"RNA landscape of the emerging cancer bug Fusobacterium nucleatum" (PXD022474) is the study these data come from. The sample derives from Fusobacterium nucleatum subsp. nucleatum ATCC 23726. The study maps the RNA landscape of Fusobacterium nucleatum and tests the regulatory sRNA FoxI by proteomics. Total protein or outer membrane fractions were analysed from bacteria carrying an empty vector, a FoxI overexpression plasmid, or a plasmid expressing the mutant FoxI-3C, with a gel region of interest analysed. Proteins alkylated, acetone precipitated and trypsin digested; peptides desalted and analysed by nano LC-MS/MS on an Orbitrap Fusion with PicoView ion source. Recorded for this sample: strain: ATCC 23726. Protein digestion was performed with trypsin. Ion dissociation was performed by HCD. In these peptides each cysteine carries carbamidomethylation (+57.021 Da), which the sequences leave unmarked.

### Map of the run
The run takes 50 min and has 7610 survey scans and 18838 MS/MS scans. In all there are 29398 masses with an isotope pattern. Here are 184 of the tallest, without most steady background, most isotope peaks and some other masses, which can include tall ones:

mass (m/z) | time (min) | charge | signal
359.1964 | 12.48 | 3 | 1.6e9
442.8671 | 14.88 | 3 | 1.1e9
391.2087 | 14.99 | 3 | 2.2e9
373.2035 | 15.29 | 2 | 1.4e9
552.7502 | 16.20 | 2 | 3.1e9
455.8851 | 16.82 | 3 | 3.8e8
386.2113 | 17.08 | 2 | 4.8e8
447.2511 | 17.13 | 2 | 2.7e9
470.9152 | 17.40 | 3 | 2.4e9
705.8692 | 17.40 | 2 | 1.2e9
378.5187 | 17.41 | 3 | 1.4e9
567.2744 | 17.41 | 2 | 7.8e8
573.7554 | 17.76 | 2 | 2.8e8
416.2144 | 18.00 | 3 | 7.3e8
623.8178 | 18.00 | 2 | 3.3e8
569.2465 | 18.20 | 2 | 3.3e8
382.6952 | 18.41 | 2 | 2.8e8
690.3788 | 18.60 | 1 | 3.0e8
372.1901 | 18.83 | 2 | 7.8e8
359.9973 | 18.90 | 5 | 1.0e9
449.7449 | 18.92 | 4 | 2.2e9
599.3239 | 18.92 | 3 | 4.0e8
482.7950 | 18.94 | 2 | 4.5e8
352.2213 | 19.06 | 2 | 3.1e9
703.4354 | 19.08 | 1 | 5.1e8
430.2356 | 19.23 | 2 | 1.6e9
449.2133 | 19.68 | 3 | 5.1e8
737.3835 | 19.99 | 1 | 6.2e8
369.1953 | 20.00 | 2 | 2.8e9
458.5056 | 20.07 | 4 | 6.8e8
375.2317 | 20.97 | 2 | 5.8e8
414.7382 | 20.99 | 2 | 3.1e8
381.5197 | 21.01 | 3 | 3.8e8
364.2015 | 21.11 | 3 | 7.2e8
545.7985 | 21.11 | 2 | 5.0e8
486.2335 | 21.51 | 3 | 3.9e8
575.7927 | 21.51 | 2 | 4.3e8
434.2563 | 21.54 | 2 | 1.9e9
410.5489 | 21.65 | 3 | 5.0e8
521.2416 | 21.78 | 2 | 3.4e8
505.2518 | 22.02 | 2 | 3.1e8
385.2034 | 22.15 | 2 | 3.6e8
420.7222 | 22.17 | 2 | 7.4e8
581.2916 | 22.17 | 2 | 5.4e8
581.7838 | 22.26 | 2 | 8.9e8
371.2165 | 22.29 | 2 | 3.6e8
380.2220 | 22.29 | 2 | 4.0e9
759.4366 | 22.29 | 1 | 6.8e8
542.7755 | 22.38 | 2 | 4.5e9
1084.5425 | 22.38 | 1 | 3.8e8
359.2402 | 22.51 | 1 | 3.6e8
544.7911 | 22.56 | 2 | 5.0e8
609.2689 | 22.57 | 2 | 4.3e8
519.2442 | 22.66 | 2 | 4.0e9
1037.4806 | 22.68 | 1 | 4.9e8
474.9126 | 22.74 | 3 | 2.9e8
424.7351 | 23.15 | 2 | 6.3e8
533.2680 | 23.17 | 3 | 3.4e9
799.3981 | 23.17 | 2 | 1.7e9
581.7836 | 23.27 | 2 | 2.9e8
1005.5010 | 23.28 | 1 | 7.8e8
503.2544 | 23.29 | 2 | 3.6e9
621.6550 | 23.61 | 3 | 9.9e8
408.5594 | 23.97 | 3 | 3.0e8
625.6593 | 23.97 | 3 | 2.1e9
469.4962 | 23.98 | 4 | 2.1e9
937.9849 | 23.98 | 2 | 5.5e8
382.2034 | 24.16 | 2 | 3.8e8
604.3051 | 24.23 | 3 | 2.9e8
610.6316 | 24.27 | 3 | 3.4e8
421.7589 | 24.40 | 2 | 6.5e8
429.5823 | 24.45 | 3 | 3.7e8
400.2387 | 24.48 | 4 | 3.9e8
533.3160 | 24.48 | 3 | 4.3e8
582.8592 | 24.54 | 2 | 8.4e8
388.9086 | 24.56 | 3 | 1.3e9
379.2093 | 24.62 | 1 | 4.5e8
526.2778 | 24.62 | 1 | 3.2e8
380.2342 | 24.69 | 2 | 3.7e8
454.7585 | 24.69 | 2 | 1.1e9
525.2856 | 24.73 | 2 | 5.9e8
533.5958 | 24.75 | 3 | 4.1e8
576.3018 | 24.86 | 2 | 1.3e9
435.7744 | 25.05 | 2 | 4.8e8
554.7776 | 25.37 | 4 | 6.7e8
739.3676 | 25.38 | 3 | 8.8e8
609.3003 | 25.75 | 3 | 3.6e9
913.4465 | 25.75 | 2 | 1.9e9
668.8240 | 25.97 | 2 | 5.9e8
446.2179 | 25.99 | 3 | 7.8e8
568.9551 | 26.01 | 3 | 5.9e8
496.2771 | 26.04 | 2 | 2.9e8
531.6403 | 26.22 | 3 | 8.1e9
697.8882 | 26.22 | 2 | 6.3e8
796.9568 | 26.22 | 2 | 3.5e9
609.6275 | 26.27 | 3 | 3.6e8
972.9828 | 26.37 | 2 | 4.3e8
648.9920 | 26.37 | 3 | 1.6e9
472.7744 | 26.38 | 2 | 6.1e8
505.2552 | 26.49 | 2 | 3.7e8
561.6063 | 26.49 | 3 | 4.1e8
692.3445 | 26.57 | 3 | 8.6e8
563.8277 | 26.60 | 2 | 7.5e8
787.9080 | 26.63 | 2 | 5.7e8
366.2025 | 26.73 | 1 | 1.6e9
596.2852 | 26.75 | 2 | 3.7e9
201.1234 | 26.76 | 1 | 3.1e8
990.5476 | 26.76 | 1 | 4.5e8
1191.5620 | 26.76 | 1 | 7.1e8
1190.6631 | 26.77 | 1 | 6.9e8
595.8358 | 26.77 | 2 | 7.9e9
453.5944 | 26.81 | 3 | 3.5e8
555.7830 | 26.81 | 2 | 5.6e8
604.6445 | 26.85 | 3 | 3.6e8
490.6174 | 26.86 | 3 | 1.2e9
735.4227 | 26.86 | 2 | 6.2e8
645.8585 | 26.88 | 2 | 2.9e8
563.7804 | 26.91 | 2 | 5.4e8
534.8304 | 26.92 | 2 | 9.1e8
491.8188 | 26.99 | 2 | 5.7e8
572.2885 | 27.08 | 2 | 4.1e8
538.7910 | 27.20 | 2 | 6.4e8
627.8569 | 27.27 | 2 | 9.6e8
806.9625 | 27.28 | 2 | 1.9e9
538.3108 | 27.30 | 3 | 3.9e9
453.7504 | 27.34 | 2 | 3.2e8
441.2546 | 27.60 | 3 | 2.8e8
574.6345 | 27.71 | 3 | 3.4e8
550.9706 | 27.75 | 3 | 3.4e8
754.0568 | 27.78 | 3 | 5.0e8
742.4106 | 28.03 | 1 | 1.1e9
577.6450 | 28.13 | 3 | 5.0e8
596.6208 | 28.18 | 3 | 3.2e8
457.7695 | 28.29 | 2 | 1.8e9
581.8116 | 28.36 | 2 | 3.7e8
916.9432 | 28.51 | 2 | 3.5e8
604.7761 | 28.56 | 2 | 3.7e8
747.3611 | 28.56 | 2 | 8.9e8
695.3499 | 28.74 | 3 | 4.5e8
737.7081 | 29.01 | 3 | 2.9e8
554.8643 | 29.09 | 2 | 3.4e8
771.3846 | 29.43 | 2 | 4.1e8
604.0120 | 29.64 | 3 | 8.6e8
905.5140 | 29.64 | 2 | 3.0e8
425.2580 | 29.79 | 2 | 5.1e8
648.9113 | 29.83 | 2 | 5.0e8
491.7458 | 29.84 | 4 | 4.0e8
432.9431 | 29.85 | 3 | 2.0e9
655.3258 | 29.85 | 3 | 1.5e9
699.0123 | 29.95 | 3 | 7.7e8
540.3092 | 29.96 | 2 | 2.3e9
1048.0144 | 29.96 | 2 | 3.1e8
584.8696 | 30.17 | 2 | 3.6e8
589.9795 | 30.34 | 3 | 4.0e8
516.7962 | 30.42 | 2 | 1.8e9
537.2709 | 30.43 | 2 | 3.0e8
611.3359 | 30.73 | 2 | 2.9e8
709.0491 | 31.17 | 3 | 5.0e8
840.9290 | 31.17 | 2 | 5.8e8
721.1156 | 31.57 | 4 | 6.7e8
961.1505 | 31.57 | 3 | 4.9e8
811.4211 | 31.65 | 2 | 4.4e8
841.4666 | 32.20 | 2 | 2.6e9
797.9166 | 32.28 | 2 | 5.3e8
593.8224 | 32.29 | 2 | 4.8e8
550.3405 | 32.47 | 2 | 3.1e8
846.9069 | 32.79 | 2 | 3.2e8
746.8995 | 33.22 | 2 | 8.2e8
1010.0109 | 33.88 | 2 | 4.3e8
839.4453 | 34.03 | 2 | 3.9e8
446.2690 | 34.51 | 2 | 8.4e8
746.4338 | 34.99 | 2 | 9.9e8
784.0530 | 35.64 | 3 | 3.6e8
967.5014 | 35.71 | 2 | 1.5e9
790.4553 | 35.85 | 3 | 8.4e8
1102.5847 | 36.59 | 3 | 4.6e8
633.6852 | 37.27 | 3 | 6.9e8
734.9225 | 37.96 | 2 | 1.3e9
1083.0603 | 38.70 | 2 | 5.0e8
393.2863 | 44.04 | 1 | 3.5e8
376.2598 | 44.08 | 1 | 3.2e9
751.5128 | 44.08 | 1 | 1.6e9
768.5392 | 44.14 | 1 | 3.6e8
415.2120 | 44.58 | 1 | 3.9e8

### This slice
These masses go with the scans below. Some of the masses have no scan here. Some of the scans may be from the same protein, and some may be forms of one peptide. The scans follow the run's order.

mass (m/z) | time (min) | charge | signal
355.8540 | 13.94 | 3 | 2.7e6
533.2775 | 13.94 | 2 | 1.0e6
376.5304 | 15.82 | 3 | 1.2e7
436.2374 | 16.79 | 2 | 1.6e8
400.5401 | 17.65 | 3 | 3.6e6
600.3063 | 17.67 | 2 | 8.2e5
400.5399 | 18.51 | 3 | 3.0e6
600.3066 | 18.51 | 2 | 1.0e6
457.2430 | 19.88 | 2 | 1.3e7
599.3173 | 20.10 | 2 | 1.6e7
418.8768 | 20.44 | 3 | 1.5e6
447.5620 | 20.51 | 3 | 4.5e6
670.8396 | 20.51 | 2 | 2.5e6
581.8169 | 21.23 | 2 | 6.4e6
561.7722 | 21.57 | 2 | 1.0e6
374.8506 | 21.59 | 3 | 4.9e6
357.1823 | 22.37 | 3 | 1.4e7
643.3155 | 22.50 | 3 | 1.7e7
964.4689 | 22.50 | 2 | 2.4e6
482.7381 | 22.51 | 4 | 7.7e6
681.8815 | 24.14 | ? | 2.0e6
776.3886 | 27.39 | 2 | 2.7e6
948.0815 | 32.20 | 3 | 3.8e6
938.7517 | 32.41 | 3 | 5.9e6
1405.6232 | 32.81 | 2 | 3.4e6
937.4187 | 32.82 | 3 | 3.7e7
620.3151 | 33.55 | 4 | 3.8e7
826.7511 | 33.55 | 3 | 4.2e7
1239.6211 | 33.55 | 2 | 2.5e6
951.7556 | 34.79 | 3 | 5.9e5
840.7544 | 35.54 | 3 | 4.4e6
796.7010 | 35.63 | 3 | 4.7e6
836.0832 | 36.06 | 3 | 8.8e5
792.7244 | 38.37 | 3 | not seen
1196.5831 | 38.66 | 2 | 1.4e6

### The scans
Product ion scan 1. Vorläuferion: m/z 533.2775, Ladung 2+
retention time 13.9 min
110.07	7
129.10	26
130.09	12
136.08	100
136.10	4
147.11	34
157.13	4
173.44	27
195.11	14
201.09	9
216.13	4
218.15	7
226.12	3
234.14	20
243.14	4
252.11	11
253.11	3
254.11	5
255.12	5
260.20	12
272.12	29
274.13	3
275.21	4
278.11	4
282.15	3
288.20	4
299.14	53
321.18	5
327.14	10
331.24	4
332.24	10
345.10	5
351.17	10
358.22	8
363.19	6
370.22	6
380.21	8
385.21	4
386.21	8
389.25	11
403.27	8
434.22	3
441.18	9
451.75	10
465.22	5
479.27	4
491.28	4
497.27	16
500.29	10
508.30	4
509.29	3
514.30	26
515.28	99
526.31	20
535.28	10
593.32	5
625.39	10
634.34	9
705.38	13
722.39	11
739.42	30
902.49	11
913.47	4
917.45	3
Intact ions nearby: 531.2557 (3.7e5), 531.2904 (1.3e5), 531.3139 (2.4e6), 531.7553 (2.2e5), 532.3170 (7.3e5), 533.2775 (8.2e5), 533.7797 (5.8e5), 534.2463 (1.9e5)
Peak assignments:
mz,ion
110.07,immonium H
129.10,y1-H2O
130.09,y1-NH3
136.08,immonium Y
147.11,y1
243.14,internal-NK
252.11,internal-HN
275.21,y2
299.14,a2
327.14,b2
370.22,y6++
380.21,internal-HNK
389.25,y3
441.18,b3
451.75,y7++
465.22,internal-NVHN
508.30,y4-H2O
509.29,y4-NH3
526.31,y4
625.39,y5
722.39,y6-NH3
739.42,y6
902.49,y7
Interpretation: YYNVHNKK
Posterior probability: 99%
Source protein: Major outer membrane protein (HMPREF0397_1003, D5RCR8)

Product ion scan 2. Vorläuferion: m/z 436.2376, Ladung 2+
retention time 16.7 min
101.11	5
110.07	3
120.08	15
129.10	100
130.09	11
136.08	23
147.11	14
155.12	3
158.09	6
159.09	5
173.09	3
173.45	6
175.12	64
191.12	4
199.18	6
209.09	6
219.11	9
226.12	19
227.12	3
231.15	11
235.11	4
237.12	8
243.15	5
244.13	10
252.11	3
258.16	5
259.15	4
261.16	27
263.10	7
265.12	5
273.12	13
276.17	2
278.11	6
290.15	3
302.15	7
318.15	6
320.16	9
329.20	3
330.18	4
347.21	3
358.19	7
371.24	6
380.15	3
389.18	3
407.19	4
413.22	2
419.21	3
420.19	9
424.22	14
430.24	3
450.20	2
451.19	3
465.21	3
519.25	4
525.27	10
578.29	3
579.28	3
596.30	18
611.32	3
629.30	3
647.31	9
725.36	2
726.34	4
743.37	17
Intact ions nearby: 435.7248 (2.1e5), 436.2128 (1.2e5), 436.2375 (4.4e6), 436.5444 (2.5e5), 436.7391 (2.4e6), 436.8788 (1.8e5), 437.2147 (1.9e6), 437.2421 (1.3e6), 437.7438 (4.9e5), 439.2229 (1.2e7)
Peak assignments:
mz,ion
101.11,a1
120.08,immonium F
129.10,y1-H2O
130.09,y1-NH3
136.08,immonium Y
147.11,y1
243.15,y2-H2O
244.13,y2-NH3
258.16,b2-H2O
259.15,b2-NH3
261.16,y2
276.17,b2
290.15,y5-NH3++
302.15,internal-FAT-H2O
320.16,internal-FAT
329.20,b3-H2O
330.18,b3-NH3
347.21,b3
407.19,y3-NH3
424.22,y3
430.24,b4-H2O
450.20,internal-ATYN
525.27,y4
578.29,y5-H2O
579.28,y5-NH3
596.30,y5
611.32,b5
725.36,b6
726.34,y6-NH3
743.37,y6
Interpretation: KFATYNK
Posterior probability: 99%
Source protein: Major outer membrane protein (HMPREF0397_1003, D5RCR8)

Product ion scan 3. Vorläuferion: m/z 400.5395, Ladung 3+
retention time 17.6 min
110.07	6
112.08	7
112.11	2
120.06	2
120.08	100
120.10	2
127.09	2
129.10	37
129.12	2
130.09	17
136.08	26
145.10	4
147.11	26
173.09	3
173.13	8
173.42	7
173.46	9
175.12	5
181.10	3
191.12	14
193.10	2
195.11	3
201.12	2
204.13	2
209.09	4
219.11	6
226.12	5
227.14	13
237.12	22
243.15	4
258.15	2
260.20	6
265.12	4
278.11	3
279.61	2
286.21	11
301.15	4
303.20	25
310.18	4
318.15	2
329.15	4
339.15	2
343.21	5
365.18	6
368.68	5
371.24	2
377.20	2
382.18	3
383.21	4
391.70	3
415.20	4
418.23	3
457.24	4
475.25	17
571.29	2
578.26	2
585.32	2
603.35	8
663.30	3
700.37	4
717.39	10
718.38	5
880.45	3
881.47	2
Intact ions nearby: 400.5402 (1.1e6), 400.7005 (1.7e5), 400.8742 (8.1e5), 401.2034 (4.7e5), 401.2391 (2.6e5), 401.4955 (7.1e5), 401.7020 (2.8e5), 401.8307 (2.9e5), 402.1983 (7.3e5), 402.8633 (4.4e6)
Peak assignments:
mz,ion
120.08,immonium F
129.10,y1-H2O
130.09,y1-NH3
136.08,immonium Y
145.10,internal-AT-CO
147.11,y1
173.09,internal-AT
191.12,a2
219.11,b2
237.12,internal-TY-CO
243.15,internal-NK
265.12,internal-TY
278.11,internal-YN
303.20,y2
329.15,internal-GDK[+27.9949]
391.70,b7++
415.20,internal-NKGD
418.23,y3
457.24,y4-H2O
475.25,y4
603.35,y5
700.37,y6-NH3
717.39,y6
880.45,y7
Interpretation: FATYNKGDK[+27.9949]K
Posterior probability: 90%
Source protein: Major outer membrane protein (HMPREF0397_1003, D5RCR8)

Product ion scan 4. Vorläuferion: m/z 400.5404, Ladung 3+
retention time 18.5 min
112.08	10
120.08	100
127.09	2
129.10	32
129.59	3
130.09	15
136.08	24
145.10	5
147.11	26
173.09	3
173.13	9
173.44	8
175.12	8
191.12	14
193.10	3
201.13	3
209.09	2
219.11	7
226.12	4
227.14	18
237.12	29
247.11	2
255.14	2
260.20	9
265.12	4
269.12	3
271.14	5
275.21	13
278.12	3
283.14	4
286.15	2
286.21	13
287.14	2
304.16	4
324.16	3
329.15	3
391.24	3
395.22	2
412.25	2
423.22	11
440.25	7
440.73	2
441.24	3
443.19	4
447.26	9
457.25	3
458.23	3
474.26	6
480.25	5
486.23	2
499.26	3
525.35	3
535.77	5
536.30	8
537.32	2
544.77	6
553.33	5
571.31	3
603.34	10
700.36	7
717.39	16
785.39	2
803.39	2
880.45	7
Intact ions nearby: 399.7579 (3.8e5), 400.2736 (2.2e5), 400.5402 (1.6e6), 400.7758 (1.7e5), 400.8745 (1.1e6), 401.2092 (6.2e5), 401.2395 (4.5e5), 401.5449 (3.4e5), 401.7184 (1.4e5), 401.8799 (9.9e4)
Same precursor as scan 3. A modification may sit on another residue here, which would move the fragments between the two sites. The peaks in common include that scan's b2, y1, y5, y6 and y7.
Peak assignments:
mz,ion
120.08,immonium F
129.10,y1-H2O
129.59,y2-NH3++
130.09,y1-NH3
136.08,immonium Y
145.10,internal-AT-CO
147.11,y1
173.09,internal-AT
191.12,a2
219.11,b2
237.12,internal-TY-CO
247.11,internal-TY-H2O
265.12,internal-TY
271.14,internal-NK[+27.9949]
275.21,y2
278.12,internal-YN
440.73,y7++
443.19,internal-NK[+27.9949]GD
447.26,y4
457.25,internal-K[+27.9949]GDK
603.34,y5
700.36,y6-NH3
717.39,y6
880.45,y7
Interpretation: FATYNK[+27.9949]GDKK
Posterior probability: 90%
Source protein: Major outer membrane protein (HMPREF0397_1003, D5RCR8)

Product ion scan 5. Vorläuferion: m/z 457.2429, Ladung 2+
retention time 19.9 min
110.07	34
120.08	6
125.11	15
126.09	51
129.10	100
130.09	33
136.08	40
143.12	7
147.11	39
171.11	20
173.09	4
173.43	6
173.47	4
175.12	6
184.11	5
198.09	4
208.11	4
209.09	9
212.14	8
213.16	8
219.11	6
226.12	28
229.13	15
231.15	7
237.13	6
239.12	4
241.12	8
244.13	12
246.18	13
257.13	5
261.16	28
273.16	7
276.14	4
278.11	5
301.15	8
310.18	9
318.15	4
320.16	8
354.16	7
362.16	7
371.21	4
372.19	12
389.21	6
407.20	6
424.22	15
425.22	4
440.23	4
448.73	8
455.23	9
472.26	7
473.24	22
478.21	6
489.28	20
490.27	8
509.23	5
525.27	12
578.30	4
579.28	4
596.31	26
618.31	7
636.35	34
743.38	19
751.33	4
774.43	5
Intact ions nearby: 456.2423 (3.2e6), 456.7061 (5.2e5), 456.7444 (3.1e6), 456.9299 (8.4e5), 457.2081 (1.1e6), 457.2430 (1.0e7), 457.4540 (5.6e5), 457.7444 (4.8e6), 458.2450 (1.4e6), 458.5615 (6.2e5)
Relative to scan 2, this peptide measures about 42.01 Da heavier. Recurring here: scan 2's y1, y2, y3, y4, y5 and y6.
Peak assignments:
mz,ion
120.08,immonium F
129.10,y1-H2O
130.09,y1-NH3
136.08,immonium Y
143.12,a1
147.11,y1
171.11,b1
237.13,b4-NH3++
244.13,y2-NH3
261.16,y2
320.16,internal-FAT
371.21,b3-H2O
372.19,y6++
424.22,y3
448.73,parent-NH3++
472.26,b4-H2O
473.24,b4-NH3
490.27,b4
525.27,y4
578.30,y5-H2O
579.28,y5-NH3
596.31,y5
743.38,y6
Interpretation: [+42.0106]-KFATYNK
Posterior probability: 90%
Source protein: Major outer membrane protein (HMPREF0397_1003, D5RCR8)

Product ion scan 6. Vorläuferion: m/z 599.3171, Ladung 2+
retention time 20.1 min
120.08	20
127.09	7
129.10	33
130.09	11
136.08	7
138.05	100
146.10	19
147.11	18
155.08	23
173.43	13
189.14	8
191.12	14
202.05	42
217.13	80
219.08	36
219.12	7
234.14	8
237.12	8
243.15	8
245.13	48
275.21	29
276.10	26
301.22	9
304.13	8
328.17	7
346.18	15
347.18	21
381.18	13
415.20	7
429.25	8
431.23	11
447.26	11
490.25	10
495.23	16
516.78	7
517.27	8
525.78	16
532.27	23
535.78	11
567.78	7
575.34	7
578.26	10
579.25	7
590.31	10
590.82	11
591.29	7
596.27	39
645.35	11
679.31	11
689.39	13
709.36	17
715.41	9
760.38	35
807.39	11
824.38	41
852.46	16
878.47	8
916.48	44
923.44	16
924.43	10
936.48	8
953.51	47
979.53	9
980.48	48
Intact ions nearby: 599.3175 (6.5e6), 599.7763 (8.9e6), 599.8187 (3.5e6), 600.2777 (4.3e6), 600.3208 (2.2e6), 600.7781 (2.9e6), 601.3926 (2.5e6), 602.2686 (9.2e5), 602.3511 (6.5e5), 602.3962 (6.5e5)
Peak assignments:
mz,ion
120.08,immonium F
129.10,y1-H2O
130.09,y1-NH3
136.08,immonium Y
146.10,a1
147.11,y1
217.13,a2
245.13,b2
275.21,y2
328.17,b3-H2O
346.18,b3
429.25,y4-H2O
447.26,y4
575.34,y5
590.31,parent-H2O++
590.82,parent-H2O++ iso1
689.39,y6
852.46,y7
923.44,b8
936.48,y8-NH3
953.51,y8
Interpretation: [+26.0157]-FATYNKGDKK
Posterior probability: 30%
Source protein: Major outer membrane protein (HMPREF0397_1003, D5RCR8), if the peptide is right

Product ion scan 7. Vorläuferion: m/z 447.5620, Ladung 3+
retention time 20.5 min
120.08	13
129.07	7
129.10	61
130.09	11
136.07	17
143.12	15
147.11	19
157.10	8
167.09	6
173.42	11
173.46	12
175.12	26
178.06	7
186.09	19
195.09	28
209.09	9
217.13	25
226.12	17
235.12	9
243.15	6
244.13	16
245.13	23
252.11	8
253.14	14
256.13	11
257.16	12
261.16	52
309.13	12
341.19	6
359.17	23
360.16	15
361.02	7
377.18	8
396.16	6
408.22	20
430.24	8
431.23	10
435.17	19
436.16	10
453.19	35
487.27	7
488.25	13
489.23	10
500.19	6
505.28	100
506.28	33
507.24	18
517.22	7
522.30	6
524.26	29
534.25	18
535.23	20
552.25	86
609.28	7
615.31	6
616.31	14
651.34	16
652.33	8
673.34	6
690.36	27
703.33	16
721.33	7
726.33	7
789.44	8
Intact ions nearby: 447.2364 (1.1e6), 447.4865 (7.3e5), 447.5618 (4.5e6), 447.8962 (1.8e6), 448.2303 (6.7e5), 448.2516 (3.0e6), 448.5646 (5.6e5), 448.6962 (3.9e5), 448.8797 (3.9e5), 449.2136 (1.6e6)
Peak assignments:
mz,ion
120.08,immonium F
129.10,y1-H2O
130.09,y1-NH3
147.11,y1
157.10,internal-GV
167.09,a2
186.09,internal-GQ
195.09,b2
217.13,internal-PF-CO
226.12,internal-QP
243.15,y2-H2O
244.13,y2-NH3
245.13,internal-PF
252.11,internal-HN
253.14,y4++
261.16,y2
309.13,b3
359.17,internal-PFN
396.16,b4
408.22,y3
435.17,b5-H2O
436.16,b5-NH3
453.19,b5
487.27,y4-H2O
488.25,y4-NH3
505.28,y4
524.26,a6
534.25,b6-H2O
535.23,b6-NH3
552.25,b6
616.31,y5-NH3
673.34,y6-NH3
690.36,y6
789.44,y7
Interpretation: GHNSGVVGQPFNK
Posterior probability: 99%
Source protein: Major outer membrane protein (HMPREF0397_1003, D5RCR8)

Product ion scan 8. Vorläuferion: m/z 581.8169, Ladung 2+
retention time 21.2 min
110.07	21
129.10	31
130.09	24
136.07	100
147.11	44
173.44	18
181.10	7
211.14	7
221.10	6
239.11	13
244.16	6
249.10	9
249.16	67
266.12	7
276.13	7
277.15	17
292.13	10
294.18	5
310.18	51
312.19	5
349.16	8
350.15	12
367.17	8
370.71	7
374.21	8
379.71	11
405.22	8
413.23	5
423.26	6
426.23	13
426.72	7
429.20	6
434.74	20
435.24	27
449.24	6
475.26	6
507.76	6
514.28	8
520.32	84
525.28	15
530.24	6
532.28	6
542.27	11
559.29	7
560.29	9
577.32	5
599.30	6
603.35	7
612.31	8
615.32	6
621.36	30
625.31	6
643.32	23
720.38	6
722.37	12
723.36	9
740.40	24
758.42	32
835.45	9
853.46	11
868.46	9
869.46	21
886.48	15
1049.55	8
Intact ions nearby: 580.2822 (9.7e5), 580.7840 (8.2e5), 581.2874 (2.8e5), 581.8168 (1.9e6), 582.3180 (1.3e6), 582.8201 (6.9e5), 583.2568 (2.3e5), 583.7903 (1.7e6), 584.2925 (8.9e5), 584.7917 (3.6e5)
Peak assignments:
mz,ion
110.07,immonium H
129.10,y1-H2O
130.09,y1-NH3
136.07,immonium Y
147.11,y1
211.14,internal-PL
221.10,internal-HT-H2O
239.11,internal-HT
249.16,a2
266.12,internal-QH
277.15,b2
294.18,internal-TPL-H2O
310.18,y2
312.19,internal-TPL
349.16,internal-QHT-H2O
367.17,internal-QHT
370.71,y6-H2O++
374.21,internal-PLY
379.71,y6++
405.22,b3
423.26,y3
434.74,y7-H2O++
435.24,y7-NH3++
514.28,a4
520.32,y4
525.28,y8++
530.24,internal-YQHT
542.27,b4
603.35,y5-H2O
621.36,y5
625.31,b5-H2O
643.32,b5
722.37,b6-H2O
723.36,b6-NH3
740.40,y6-H2O
758.42,y6
835.45,b7-H2O
853.46,b7
868.46,y7-H2O
869.46,y7-NH3
886.48,y7
1049.55,y8
Interpretation: LYQHTPLYK
Posterior probability: 50%
Other candidates: IYQHTPLYK (prob. 50%)
Source protein: Major outer membrane protein (HMPREF0397_1003, D5RCR8)

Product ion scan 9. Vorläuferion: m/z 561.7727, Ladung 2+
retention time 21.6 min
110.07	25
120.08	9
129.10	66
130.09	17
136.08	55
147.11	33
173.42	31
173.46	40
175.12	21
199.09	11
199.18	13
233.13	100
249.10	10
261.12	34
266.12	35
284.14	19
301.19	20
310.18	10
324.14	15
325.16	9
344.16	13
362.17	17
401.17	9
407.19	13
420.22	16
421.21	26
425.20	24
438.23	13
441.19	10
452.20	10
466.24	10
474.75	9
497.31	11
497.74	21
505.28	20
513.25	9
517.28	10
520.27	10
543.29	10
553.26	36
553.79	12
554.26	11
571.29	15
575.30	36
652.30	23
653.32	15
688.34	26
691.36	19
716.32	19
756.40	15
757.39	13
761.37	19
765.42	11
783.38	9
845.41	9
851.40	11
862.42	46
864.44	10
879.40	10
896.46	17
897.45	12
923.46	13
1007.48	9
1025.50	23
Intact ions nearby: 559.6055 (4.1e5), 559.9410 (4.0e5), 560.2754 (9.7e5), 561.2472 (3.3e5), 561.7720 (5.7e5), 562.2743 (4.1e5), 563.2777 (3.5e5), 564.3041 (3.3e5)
Peak assignments:
mz,ion
110.07,immonium H
129.10,y1-H2O
130.09,y1-NH3
136.08,immonium Y
147.11,y1
233.13,a2
261.12,b2
266.12,internal-HQ
310.18,y2
324.14,internal-WH
344.16,b3-H2O
362.17,b3
407.19,b6++
420.22,y3-H2O
421.21,y3-NH3
438.23,y3
452.20,internal-WHQ
513.25,y7++
553.26,parent-NH3++
575.30,y4
761.37,y5
862.42,y6
1007.48,y7-H2O
1025.50,y7
Interpretation: PYTWHQYK
Posterior probability: 99%
Source protein: Major outer membrane protein (HMPREF0397_1003, D5RCR8)

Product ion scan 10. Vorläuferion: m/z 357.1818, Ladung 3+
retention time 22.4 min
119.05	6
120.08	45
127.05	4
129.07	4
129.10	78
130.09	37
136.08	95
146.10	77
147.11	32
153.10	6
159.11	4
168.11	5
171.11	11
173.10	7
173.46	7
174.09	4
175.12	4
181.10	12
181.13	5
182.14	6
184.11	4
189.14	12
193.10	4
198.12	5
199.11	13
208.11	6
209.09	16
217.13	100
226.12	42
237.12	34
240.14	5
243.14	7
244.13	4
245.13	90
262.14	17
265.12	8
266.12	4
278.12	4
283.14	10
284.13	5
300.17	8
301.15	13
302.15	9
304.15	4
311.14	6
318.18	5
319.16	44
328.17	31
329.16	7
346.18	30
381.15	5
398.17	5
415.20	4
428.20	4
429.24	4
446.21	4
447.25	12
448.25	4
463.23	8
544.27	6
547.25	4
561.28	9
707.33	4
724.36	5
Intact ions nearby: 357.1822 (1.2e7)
Peak assignments:
mz,ion
120.08,immonium F
129.10,y1-H2O
130.09,y1-NH3
136.08,immonium Y
146.10,a1
147.11,y1
174.09,b1
217.13,a2
243.14,internal-NK
244.13,y2-H2O
245.13,b2
262.14,y2
278.12,internal-YN
301.15,y3-H2O
318.18,a3
319.16,y3
328.17,b3-H2O
346.18,b3
415.20,internal-NKGD
447.25,y4
463.23,internal-YNKG
707.33,y6-NH3
724.36,y6
Interpretation: [+26.0157]-FATYNKGDK
Posterior probability: 85%
Source protein: Major outer membrane protein (HMPREF0397_1003, D5RCR8)

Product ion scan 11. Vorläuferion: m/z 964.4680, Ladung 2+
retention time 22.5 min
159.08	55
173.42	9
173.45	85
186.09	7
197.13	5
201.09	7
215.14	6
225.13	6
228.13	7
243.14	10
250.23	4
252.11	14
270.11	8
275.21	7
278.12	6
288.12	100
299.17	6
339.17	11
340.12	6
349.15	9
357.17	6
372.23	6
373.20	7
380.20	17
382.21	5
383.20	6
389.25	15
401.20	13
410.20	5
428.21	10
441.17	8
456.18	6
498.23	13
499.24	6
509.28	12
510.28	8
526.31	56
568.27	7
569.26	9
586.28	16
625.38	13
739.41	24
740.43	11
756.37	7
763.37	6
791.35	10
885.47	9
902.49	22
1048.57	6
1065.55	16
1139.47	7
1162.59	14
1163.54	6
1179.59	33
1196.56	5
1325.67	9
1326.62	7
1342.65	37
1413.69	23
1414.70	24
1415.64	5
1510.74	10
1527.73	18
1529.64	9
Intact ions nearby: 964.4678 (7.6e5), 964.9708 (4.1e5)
Against scan 1, this peptide measures about 862.38 Da heavier. Shared peaks include that scan's y2, y3, y4, y5, y6 and y7.
Peak assignments:
mz,ion
159.08,b2
186.09,internal-NA
201.09,internal-AE
228.13,internal-LN
252.11,internal-HN
270.11,b3-H2O
275.21,y2
288.12,b3
372.23,y3-NH3
380.20,internal-HNK
383.20,b4-H2O
389.25,y3
401.20,b4
428.21,internal-AELN
498.23,b5-NH3
509.28,y4-NH3
526.31,y4
568.27,b6-H2O
569.26,b6-NH3
586.28,b6
625.38,y5
739.41,y6
902.49,y7
1065.55,y8
1179.59,y9
1342.65,y10
1413.69,y11
1414.70,y11 iso1
1527.73,y12
Interpretation: SAELNAYNYYNVHNKK
Posterior probability: 99%
Source protein: Major outer membrane protein (HMPREF0397_1003, D5RCR8)

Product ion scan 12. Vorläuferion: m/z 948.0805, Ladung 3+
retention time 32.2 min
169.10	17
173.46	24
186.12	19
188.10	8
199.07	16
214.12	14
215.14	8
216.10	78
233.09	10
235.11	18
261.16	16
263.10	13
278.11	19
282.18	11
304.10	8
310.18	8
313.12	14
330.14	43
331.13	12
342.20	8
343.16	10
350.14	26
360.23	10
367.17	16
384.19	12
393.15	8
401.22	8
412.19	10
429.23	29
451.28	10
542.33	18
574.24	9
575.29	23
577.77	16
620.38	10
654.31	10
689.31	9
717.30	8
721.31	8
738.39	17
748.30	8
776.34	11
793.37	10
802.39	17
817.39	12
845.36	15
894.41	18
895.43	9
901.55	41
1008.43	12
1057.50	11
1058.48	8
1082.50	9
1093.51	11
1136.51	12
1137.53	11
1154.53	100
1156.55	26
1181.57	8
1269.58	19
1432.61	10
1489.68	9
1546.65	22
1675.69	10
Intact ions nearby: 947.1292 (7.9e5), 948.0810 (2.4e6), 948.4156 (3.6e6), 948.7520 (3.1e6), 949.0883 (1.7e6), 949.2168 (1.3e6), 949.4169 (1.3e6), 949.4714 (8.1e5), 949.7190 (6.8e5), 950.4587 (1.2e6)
Peak assignments:
mz,ion
186.12,internal-NV-CO
188.10,a2
199.07,b2-NH3
214.12,internal-NV
216.10,b2
235.11,internal-SF
263.10,internal-FD
278.11,internal-GGY
310.18,y2
313.12,b3-NH3
330.14,b3
343.16,internal-NVE
350.14,internal-SFD
412.19,b4-NH3
575.29,y4
577.77,y8++
654.31,b6-NH3
717.30,internal-PYTW[+31.9898]H
776.34,y5-NH3
793.37,y5
845.36,internal-PYTW[+31.9898]HQ
894.41,y6
1136.51,y8-H2O
1154.53,y8
1269.58,y9
1432.61,y10
1546.65,y12
1675.69,y13
Interpretation: TNNVELSFDFEGGYDPYTW[+31.9898]HQYK
Posterior probability: 90%
Source protein: Major outer membrane protein (HMPREF0397_1003, D5RCR8)

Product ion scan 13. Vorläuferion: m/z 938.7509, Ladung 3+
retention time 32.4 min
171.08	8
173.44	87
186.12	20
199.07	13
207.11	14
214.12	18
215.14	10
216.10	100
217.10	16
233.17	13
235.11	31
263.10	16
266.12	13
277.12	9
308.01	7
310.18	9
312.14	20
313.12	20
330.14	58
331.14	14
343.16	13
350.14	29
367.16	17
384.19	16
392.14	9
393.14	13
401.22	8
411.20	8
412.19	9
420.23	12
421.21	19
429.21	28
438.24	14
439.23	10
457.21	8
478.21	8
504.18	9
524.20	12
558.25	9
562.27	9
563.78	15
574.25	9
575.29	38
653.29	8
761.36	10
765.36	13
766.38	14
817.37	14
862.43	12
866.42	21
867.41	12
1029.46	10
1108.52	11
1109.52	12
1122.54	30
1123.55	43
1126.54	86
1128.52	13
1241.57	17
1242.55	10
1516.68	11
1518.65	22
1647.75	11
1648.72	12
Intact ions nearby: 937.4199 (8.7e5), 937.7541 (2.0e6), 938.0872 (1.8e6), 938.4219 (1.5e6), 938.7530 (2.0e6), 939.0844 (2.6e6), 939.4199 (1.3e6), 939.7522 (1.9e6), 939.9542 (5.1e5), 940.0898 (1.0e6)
Relative to scan 12, the neutral mass is about 27.99 Da lighter. Recurring here: scan 12's b2, b3 and y4. Moved by the same mass: scan 12's y5 to 765.36, y6 to 866.42, y8 to 1126.54, y9 to 1241.57, y12 to 1518.65.
Peak assignments:
mz,ion
186.12,internal-NV-CO
199.07,b2-NH3
207.11,internal-SF-CO
214.12,internal-NV
216.10,b2
217.10,internal-SF-H2O
235.11,internal-SF
263.10,internal-FD
266.12,internal-HQ
277.12,internal-FE
313.12,b3-NH3
330.14,b3
343.16,internal-NVE
350.14,internal-SFD
392.14,internal-DFE
393.14,internal-GGYD
401.22,a4
411.20,b4-H2O
421.21,y3-NH3
429.21,b4
438.24,y3
558.25,b5
575.29,y4
765.36,y5
817.37,internal-PYTW[+3.9949]HQ
866.42,y6
1029.46,y7
1108.52,y8-H2O
1109.52,y8-NH3
1126.54,y8
1241.57,y9
1518.65,y12
Interpretation: TNNVELSFDFEGGYDPYTW[+3.9949]HQYK
Posterior probability: 85%
Source protein: Major outer membrane protein (HMPREF0397_1003, D5RCR8)

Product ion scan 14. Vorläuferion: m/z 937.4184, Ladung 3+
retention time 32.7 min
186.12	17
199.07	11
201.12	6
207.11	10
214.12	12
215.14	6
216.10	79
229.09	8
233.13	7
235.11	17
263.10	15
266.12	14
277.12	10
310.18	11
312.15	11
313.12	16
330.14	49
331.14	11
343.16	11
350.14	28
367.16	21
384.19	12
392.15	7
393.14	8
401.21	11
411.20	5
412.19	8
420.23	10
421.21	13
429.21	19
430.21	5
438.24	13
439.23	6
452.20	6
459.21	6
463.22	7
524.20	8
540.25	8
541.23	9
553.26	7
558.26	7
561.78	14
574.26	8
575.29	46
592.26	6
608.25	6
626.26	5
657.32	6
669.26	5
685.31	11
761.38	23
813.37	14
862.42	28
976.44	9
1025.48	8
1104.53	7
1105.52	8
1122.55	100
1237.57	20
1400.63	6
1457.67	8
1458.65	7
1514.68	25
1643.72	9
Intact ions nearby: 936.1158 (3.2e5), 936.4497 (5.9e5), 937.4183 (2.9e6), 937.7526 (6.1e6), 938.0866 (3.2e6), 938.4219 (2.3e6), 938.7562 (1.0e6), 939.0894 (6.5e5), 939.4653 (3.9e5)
Compared with scan 13, this peptide measures about 4.00 Da lighter. Recurring here: scan 13's b2, b3, b4, b5, y3 and y4. Moved by the same mass: that scan's y5 to 761.38, y6 to 862.42, y7 to 1025.48, y8 to 1122.55, y9 to 1237.57.
Peak assignments:
mz,ion
186.12,internal-NV-CO
199.07,b2-NH3
201.12,internal-LS
207.11,internal-SF-CO
214.12,internal-NV
216.10,b2
229.09,internal-NN
235.11,internal-SF
263.10,internal-FD
266.12,internal-HQ
277.12,internal-FE
310.18,y2
313.12,b3-NH3
330.14,b3
343.16,internal-NVE
350.14,internal-SFD
392.15,internal-DFE
393.14,internal-GGYD
401.21,a4
411.20,b4-H2O
412.19,b4-NH3
420.23,y3-H2O
421.21,y3-NH3
429.21,b4
438.24,y3
452.20,internal-WHQ
463.22,internal-LSFD
540.25,b5-H2O
541.23,b5-NH3
553.26,y8-NH3++
558.26,b5
561.78,y8++
575.29,y4
685.31,internal-PYTWH
761.38,y5
813.37,y13-H2O++
862.42,y6
1025.48,y7
1104.53,y8-H2O
1105.52,y8-NH3
1122.55,y8
1237.57,y9
1400.63,y10
1457.67,y11
1514.68,y12
1643.72,y13
Interpretation: TNNVELSFDFEGGYDPYTWHQYK
Posterior probability: 99%
Source protein: Major outer membrane protein (HMPREF0397_1003, D5RCR8)

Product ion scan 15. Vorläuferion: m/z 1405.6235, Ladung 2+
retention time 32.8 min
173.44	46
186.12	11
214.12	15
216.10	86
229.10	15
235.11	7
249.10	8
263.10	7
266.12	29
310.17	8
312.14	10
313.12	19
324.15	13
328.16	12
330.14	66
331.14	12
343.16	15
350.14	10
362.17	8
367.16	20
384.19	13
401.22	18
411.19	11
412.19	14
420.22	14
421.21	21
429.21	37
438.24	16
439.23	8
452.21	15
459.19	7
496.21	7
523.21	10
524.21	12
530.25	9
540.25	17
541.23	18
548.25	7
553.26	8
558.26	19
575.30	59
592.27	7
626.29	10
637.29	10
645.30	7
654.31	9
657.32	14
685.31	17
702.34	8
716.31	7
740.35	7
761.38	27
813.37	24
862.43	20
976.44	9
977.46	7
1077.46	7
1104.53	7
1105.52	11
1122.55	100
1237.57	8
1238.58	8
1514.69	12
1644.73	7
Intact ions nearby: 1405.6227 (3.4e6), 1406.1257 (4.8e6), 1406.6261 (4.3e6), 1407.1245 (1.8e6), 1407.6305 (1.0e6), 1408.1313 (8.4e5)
Same neutral mass as scan 14, in a different charge state and at about the same time. Shared peaks include that scan's y2, y3, y4, y5, y6, y8, y9 and y12.
Peak assignments:
mz,ion
186.12,internal-NV-CO
214.12,internal-NV
216.10,b2
229.10,internal-NN
235.11,internal-SF
263.10,internal-FD
266.12,internal-HQ
310.17,y2
312.14,b3-H2O
313.12,b3-NH3
324.15,internal-WH
328.16,internal-NNV
330.14,b3
343.16,internal-NVE
350.14,internal-SFD
401.22,a4
412.19,b4-NH3
420.22,y3-H2O
421.21,y3-NH3
429.21,b4
438.24,y3
452.21,internal-WHQ
540.25,b5-H2O
541.23,b5-NH3
553.26,internal-TWHQ
558.26,b5
575.30,y4
654.31,b6-NH3
685.31,internal-PYTWH
740.35,b7-H2O
761.38,y5
813.37,y13-H2O++
862.43,y6
1104.53,y8-H2O
1105.52,y8-NH3
1122.55,y8
1237.57,y9
1238.58,y9 iso1
1514.69,y12
Interpretation: TNNVELSFDFEGGYDPYTWHQYK
Posterior probability: 99%
Source protein: Major outer membrane protein (HMPREF0397_1003, D5RCR8)

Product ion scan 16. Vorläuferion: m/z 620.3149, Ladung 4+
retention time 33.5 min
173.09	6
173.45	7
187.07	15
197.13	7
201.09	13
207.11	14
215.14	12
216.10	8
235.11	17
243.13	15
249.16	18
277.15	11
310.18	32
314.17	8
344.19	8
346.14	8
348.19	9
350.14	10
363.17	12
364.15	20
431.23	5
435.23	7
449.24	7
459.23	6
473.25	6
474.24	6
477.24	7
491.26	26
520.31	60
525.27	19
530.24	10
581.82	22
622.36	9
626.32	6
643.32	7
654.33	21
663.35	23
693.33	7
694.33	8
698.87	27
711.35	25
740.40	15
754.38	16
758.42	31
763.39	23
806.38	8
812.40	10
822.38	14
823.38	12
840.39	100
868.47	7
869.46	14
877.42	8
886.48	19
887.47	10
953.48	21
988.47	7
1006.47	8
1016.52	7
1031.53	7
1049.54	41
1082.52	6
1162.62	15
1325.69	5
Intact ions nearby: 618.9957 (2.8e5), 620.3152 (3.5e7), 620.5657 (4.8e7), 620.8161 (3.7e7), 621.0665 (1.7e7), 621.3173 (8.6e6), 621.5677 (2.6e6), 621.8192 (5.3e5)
Peak assignments:
mz,ion
173.09,internal-EA-CO
187.07,internal-GE
201.09,internal-EA
207.11,internal-AY-CO
215.14,internal-EI-CO
216.10,internal-SQ
235.11,internal-AY
243.13,internal-EI
249.16,internal-YL-CO
277.15,internal-YL
310.18,y2
314.17,internal-IEA
344.19,b3
346.14,internal-EAY-H2O
348.19,internal-AYL
350.14,internal-YGE
363.17,internal-SQF
364.15,internal-EAY
435.23,y7-NH3++
473.25,b4-H2O
474.24,b4-NH3
477.24,b8++
491.26,b4
520.31,y4
525.27,y8++
581.82,y9++
654.33,b5
663.35,y10++
693.33,b6-H2O
694.33,b6-NH3
698.87,y11++
711.35,b6
754.38,y12-H2O++
758.42,y6
763.39,y12++
812.40,a7
822.38,b7-H2O
840.39,b7
868.47,y7-H2O
869.46,y7-NH3
886.48,y7
953.48,b8
1031.53,y8-H2O
1049.54,y8
1082.52,b9
1162.62,y9
1325.69,y10
Interpretation: KSQFYGEIEAYLYQHTPLYK
Posterior probability: 99%
Source protein: Major outer membrane protein (HMPREF0397_1003, D5RCR8)

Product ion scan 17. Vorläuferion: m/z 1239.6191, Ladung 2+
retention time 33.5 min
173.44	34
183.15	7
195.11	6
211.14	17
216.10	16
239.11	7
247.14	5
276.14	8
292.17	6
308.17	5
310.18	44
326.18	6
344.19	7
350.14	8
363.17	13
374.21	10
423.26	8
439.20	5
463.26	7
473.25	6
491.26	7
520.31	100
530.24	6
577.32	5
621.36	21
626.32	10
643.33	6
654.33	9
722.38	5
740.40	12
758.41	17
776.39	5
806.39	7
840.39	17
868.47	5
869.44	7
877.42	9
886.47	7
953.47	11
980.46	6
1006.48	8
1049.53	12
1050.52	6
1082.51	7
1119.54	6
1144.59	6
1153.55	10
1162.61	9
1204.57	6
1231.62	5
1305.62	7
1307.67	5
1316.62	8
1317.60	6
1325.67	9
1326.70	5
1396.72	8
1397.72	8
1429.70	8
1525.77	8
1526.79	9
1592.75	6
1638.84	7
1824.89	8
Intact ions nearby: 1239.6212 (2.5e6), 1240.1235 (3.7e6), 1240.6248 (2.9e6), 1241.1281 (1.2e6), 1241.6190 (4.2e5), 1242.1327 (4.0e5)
The same neutral mass as scan 16, at another charge and at about the same time. The peaks in common include scan 16's b9, y2, y4, y6, y7, y8, y9 and y10.
Peak assignments:
mz,ion
183.15,internal-PL-CO
211.14,internal-PL
216.10,internal-SQ
239.11,internal-HT
276.14,internal-QF
292.17,y2-H2O
310.18,y2
326.18,b3-H2O
344.19,b3
363.17,internal-SQF
374.21,internal-PLY
423.26,y3
473.25,b4-H2O
491.26,b4
520.31,y4
621.36,y5
626.32,a5
654.33,b5
740.40,y6-H2O
758.41,y6
840.39,b7
868.47,y7-H2O
869.44,y7-NH3
886.47,y7
953.47,b8
1049.53,y8
1082.51,b9
1153.55,b10
1162.61,y9
1307.67,y10-H2O
1316.62,b11
1325.67,y10
1396.72,y11
1397.72,y11 iso1
1429.70,b12
1525.77,y12
1526.79,y12 iso1
1592.75,b13
1638.84,y13
1824.89,y15
Interpretation: KSQFYGEIEAYLYQHTPLYK
Posterior probability: 99%
Source protein: Major outer membrane protein (HMPREF0397_1003, D5RCR8)

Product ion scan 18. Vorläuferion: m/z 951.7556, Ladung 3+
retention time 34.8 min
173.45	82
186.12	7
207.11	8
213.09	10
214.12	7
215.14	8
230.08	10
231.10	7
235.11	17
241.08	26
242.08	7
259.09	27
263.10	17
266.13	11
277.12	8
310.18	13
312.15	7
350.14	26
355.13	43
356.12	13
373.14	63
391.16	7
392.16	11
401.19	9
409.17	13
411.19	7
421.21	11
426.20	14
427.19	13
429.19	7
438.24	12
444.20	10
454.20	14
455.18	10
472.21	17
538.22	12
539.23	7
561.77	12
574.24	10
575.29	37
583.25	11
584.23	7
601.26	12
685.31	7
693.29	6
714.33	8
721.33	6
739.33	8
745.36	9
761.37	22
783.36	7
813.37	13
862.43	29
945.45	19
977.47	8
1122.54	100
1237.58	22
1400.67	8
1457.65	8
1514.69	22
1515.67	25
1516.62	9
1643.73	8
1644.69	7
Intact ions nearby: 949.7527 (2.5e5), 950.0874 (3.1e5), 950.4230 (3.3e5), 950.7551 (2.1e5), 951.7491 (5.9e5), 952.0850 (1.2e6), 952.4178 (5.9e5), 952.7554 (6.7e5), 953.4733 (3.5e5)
Compared with scan 14, the neutral mass is about 43.01 Da heavier. Recurring here: scan 14's y5, y6, y8, y8++, y9, y11, y12 and y13. Moved by the same mass: that scan's b4 to 472.21.
Peak assignments:
mz,ion
242.08,b2-NH3
310.18,y2
350.14,internal-SFD
356.12,b3-NH3
421.21,y3-NH3
429.19,internal-HQY
438.24,y3
454.20,b4-H2O
455.18,b4-NH3
472.21,b4
561.77,y8++
575.29,y4
583.25,b5-H2O
584.23,b5-NH3
601.26,b5
685.31,internal-PYTWH
714.33,b6
761.37,y5
783.36,b7-H2O
813.37,internal-PYTWHQ
862.43,y6
1122.54,y8
1237.58,y9
1457.65,y11
1514.69,y12
1643.73,y13
Interpretation: [+43.0058]-TNNVELSFDFEGGYDPYTWHQYK
Posterior probability: 60%
Source protein: Major outer membrane protein (HMPREF0397_1003, D5RCR8), if the peptide is right

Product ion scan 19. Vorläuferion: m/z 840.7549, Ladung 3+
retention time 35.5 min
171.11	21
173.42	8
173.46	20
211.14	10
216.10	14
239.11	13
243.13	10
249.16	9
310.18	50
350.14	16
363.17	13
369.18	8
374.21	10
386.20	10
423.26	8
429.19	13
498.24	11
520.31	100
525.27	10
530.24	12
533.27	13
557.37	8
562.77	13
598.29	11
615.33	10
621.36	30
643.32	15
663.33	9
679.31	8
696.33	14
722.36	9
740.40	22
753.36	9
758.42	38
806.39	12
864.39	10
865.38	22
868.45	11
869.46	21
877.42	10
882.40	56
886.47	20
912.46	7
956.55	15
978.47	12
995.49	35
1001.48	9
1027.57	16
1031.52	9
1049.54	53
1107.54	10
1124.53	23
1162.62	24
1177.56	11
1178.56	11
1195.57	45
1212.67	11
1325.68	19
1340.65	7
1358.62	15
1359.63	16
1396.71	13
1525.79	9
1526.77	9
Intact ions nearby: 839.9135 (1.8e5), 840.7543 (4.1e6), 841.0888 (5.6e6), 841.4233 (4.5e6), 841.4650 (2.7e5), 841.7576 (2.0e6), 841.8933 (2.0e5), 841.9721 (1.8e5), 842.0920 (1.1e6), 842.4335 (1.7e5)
Compared with scan 16, this peptide measures about 42.01 Da heavier. Recurring here: scan 16's y2, y4, y6, y7, y8, y8++, y9 and y10. Moved by the same mass: scan 16's b3 to 386.20, b4 to 533.27, b5 to 696.33, b6 to 753.36, b7 to 882.40.
Peak assignments:
mz,ion
171.11,b1
211.14,internal-PL
216.10,internal-SQ
239.11,internal-HT
243.13,internal-EI
310.18,y2
363.17,internal-SQF
369.18,b3-NH3
374.21,internal-PLY
386.20,b3
423.26,y3
498.24,b8++
520.31,y4
525.27,y8++
530.24,internal-YQHT
533.27,b4
562.77,b9++
598.29,b10++
621.36,y5
679.31,b5-NH3
696.33,b5
740.40,y6-H2O
753.36,b6
758.42,y6
864.39,b7-H2O
865.38,b7-NH3
869.46,y7-NH3
882.40,b7
886.47,y7
978.47,b8-NH3
995.49,b8
1031.52,y8-H2O
1049.54,y8
1124.53,b9
1162.62,y9
1177.56,b10-H2O
1178.56,b19-H2O++
1195.57,b10
1325.68,y10
1358.62,b11
1359.63,b11 iso1
1396.71,y11
1525.79,y12
Interpretation: [+42.0106]-KSQFYGEIEAYLYQHTPLYK
Posterior probability: 90%
Source protein: Major outer membrane protein (HMPREF0397_1003, D5RCR8)

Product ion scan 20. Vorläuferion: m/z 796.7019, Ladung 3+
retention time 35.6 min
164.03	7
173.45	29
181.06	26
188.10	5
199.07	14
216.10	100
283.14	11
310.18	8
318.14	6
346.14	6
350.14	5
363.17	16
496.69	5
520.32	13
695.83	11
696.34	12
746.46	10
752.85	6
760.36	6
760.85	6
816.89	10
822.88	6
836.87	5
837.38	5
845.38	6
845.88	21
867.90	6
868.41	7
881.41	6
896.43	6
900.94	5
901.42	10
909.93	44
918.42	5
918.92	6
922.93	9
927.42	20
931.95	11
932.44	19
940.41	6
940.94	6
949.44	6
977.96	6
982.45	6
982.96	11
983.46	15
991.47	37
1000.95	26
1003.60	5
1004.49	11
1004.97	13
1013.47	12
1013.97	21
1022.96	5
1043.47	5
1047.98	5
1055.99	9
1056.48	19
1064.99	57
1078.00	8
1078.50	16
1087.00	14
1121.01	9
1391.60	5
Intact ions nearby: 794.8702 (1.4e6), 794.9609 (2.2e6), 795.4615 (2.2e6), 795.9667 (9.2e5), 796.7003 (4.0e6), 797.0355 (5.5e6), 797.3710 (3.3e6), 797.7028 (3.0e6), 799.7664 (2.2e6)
Peak assignments:
mz,ion
188.10,a2
199.07,b2-NH3
216.10,b2
310.18,y2
346.14,b3-NH3
363.17,b3
520.32,y4
922.93,y15-H2O++
931.95,y15++
1004.97,y16-NH3++
1013.47,y16++
1013.97,y16++ iso1
1078.00,y17-H2O++
1078.50,y17-NH3++
1087.00,y17++
Interpretation: SQFYGEIEAYLYQHTPLYK and a calcium ion in place of two protons (+37.947 Da), position not fixed by the fragments
Posterior probability: 40%
Source protein: Major outer membrane protein (HMPREF0397_1003, D5RCR8), if the peptide is right

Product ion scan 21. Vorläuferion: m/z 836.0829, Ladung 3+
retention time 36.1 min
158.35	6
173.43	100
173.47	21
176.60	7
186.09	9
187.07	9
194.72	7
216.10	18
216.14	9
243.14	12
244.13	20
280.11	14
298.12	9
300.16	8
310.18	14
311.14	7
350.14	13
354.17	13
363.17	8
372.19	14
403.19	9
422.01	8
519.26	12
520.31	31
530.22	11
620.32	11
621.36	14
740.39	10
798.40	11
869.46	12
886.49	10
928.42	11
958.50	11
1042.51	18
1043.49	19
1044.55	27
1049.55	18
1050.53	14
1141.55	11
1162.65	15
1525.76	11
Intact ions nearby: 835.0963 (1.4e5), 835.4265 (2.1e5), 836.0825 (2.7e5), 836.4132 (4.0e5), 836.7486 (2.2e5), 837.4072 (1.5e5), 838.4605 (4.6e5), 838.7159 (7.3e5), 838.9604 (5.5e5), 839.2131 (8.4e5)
Against scan 16, the neutral mass is about 28.00 Da heavier. The peaks in common include that scan's y2, y4, y7, y8 and y9. Shifted by that mass: scan 16's b3 to 372.19, b4 to 519.26.
Peak assignments:
mz,ion
216.14,a2
244.13,b2
300.16,internal-GEI
310.18,y2
350.14,internal-YGE
354.17,b3-H2O
372.19,b3
519.26,b4
520.31,y4
621.36,y5
869.46,y7-NH3
886.49,y7
1042.51,b17++
1049.55,y8
1162.65,y9
1525.76,y12
Interpretation: K[+27.9949]SQFYGEIEAYLYQHTPLYK
Posterior probability: 80%
Other candidates: [+27.9949]-KSQFYGEIEAYLYQHTPLYK (prob. 10%)
Source protein: Major outer membrane protein (HMPREF0397_1003, D5RCR8)

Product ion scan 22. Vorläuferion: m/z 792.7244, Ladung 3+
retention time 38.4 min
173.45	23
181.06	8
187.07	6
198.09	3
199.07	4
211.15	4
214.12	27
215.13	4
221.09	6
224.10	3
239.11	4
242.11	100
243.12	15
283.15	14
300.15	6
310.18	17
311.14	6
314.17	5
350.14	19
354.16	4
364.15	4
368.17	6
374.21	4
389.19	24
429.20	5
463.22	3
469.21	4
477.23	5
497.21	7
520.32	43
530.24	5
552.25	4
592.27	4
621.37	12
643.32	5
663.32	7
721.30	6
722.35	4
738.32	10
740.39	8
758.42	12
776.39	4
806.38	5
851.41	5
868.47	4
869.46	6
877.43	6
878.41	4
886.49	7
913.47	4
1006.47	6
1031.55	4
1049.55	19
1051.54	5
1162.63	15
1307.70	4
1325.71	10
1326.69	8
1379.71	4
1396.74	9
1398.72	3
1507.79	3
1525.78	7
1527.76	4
Relative to scan 17, the neutral mass is about 102.07 Da lighter. The peaks in common include scan 17's y4, y5, y6, y7, y8, y9, y11 and y12. Shifted by that mass: that scan's b3 to 242.11 (b2 here), b4 to 389.19 (b3 here), b5 to 552.25 (b4 here), b7 to 738.32 (b6 here).
Peak assignments:
mz,ion
187.07,internal-GE
211.15,internal-PL
214.12,a2
221.09,internal-YG
242.11,b2
310.18,y2
350.14,internal-YGE
364.15,internal-EAY
368.17,internal-FYG
374.21,internal-PLY
389.19,b3
429.20,internal-GEIE
463.22,internal-YGEI
497.21,internal-FYGE
520.32,y4
530.24,internal-YQHT
552.25,b4
621.37,y5
721.30,b6-NH3
738.32,b6
758.42,y6
869.46,y7-NH3
878.41,b14++
886.49,y7
1049.55,y8
1162.63,y9
1307.70,y10-H2O
1325.71,y10
1379.71,y11-NH3
1396.74,y11
1525.78,y12
Interpretation: [+26.0157]-SQFYGEIEAYLYQHTPLYK
Posterior probability: 85%
Source protein: Major outer membrane protein (HMPREF0397_1003, D5RCR8)

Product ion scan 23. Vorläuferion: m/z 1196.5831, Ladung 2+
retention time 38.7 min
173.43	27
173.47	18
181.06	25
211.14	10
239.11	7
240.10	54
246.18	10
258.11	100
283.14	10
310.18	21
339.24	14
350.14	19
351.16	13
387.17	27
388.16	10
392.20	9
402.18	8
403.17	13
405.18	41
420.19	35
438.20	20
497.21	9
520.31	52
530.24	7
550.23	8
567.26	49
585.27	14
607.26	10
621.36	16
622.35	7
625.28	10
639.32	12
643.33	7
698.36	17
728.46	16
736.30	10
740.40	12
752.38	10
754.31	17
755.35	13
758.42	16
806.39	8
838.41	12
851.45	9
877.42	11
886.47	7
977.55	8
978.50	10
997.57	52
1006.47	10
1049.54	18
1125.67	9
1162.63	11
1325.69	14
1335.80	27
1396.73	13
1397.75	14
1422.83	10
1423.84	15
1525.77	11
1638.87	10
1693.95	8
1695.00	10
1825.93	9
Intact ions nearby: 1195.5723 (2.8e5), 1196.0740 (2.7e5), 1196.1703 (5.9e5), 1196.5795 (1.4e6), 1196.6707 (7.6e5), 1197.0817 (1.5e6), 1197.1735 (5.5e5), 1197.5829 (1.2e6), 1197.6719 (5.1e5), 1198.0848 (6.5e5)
Compared with scan 19, this peptide measures about 128.09 Da lighter. The peaks in common include that scan's y4, y5, y6, y8, y9, y10, y11 and y12. Moved by the same mass: that scan's b3 to 258.11 (b2 here), b4 to 405.18 (b3 here), b7 to 754.31 (b6 here).
Peak assignments:
mz,ion
211.14,internal-PL
239.11,internal-HT
240.10,b2-H2O
258.11,b2
310.18,y2
350.14,internal-YGE
387.17,b3-H2O
405.18,b3
497.21,internal-FYGE
520.31,y4
530.24,internal-YQHT
550.23,b4-H2O
607.26,b5-H2O
621.36,y5
736.30,b6-H2O
740.40,y6-H2O
754.31,b6
758.42,y6
1049.54,y8
1162.63,y9
1325.69,y10
1396.73,y11
1525.77,y12
Interpretation: [+42.0106]-SQFYGEIEAYLYQHTPLYK
Posterior probability: 90%
Source protein: Major outer membrane protein (HMPREF0397_1003, D5RCR8)

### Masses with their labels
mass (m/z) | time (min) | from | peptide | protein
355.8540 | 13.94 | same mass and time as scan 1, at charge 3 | YYNVHNKK | Major outer membrane protein (D5RCR8)
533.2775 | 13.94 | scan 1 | YYNVHNKK | Major outer membrane protein (D5RCR8)
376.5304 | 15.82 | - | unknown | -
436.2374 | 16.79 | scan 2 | KFATYNK | Major outer membrane protein (D5RCR8)
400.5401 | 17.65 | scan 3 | FATYNKGDK[+27.9949]K | Major outer membrane protein (D5RCR8)
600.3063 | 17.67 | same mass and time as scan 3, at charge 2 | FATYNKGDK[+27.9949]K | Major outer membrane protein (D5RCR8)
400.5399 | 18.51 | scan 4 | FATYNK[+27.9949]GDKK | Major outer membrane protein (D5RCR8)
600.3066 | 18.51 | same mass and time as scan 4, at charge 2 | FATYNK[+27.9949]GDKK | Major outer membrane protein (D5RCR8)
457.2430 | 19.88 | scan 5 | [+42.0106]-KFATYNK | Major outer membrane protein (D5RCR8)
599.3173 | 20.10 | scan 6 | [+26.0157]-FATYNKGDKK (only a guess) | Major outer membrane protein (D5RCR8), if the peptide is right
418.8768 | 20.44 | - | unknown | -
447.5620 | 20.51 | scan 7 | GHNSGVVGQPFNK | Major outer membrane protein (D5RCR8)
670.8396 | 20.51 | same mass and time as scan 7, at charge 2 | GHNSGVVGQPFNK | Major outer membrane protein (D5RCR8)
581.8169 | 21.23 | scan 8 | LYQHTPLYK (I or L uncertain) | Major outer membrane protein (D5RCR8)
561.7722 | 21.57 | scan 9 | PYTWHQYK | Major outer membrane protein (D5RCR8)
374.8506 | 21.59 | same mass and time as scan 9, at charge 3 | PYTWHQYK | Major outer membrane protein (D5RCR8)
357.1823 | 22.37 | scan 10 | [+26.0157]-FATYNKGDK | Major outer membrane protein (D5RCR8)
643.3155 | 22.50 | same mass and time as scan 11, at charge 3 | SAELNAYNYYNVHNKK | Major outer membrane protein (D5RCR8)
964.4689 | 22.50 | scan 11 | SAELNAYNYYNVHNKK | Major outer membrane protein (D5RCR8)
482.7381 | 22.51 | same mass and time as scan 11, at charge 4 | SAELNAYNYYNVHNKK | Major outer membrane protein (D5RCR8)
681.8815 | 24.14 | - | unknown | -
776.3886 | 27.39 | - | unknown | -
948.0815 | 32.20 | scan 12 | TNNVELSFDFEGGYDPYTW[+31.9898]HQYK | Major outer membrane protein (D5RCR8)
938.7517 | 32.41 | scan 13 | TNNVELSFDFEGGYDPYTW[+3.9949]HQYK | Major outer membrane protein (D5RCR8)
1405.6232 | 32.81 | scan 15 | TNNVELSFDFEGGYDPYTWHQYK | Major outer membrane protein (D5RCR8)
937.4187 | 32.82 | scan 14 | TNNVELSFDFEGGYDPYTWHQYK | Major outer membrane protein (D5RCR8)
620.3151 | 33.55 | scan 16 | KSQFYGEIEAYLYQHTPLYK | Major outer membrane protein (D5RCR8)
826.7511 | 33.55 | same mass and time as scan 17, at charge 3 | KSQFYGEIEAYLYQHTPLYK | Major outer membrane protein (D5RCR8)
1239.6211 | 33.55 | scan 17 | KSQFYGEIEAYLYQHTPLYK | Major outer membrane protein (D5RCR8)
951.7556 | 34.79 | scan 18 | [+43.0058]-TNNVELSFDFEGGYDPYTWHQYK (uncertain) | Major outer membrane protein (D5RCR8), if the peptide is right
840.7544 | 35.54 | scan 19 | [+42.0106]-KSQFYGEIEAYLYQHTPLYK | Major outer membrane protein (D5RCR8)
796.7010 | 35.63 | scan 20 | SQFYGEIEAYLYQHTPLYK with a calcium ion in place of two protons (+37.947 Da); the site is not settled (only a guess) | Major outer membrane protein (D5RCR8), if the peptide is right
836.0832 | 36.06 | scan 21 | K[+27.9949]SQFYGEIEAYLYQHTPLYK (site uncertain) | Major outer membrane protein (D5RCR8)
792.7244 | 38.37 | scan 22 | [+26.0157]-SQFYGEIEAYLYQHTPLYK | Major outer membrane protein (D5RCR8)
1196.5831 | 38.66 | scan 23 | [+42.0106]-SQFYGEIEAYLYQHTPLYK | Major outer membrane protein (D5RCR8)

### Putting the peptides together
- Scans 1, 2, 3, 4, 5, 7, 8, 9, 10, 11, 12, 13, 14, 15, 16, 17, 19, 21, 22 and 23: 11 peptides of Major outer membrane protein (HMPREF0397_1003, D5RCR8). These scans cover residues 202-214 and 235-302 of its 368 residues. Scans 6, 18 and 20 may belong here too.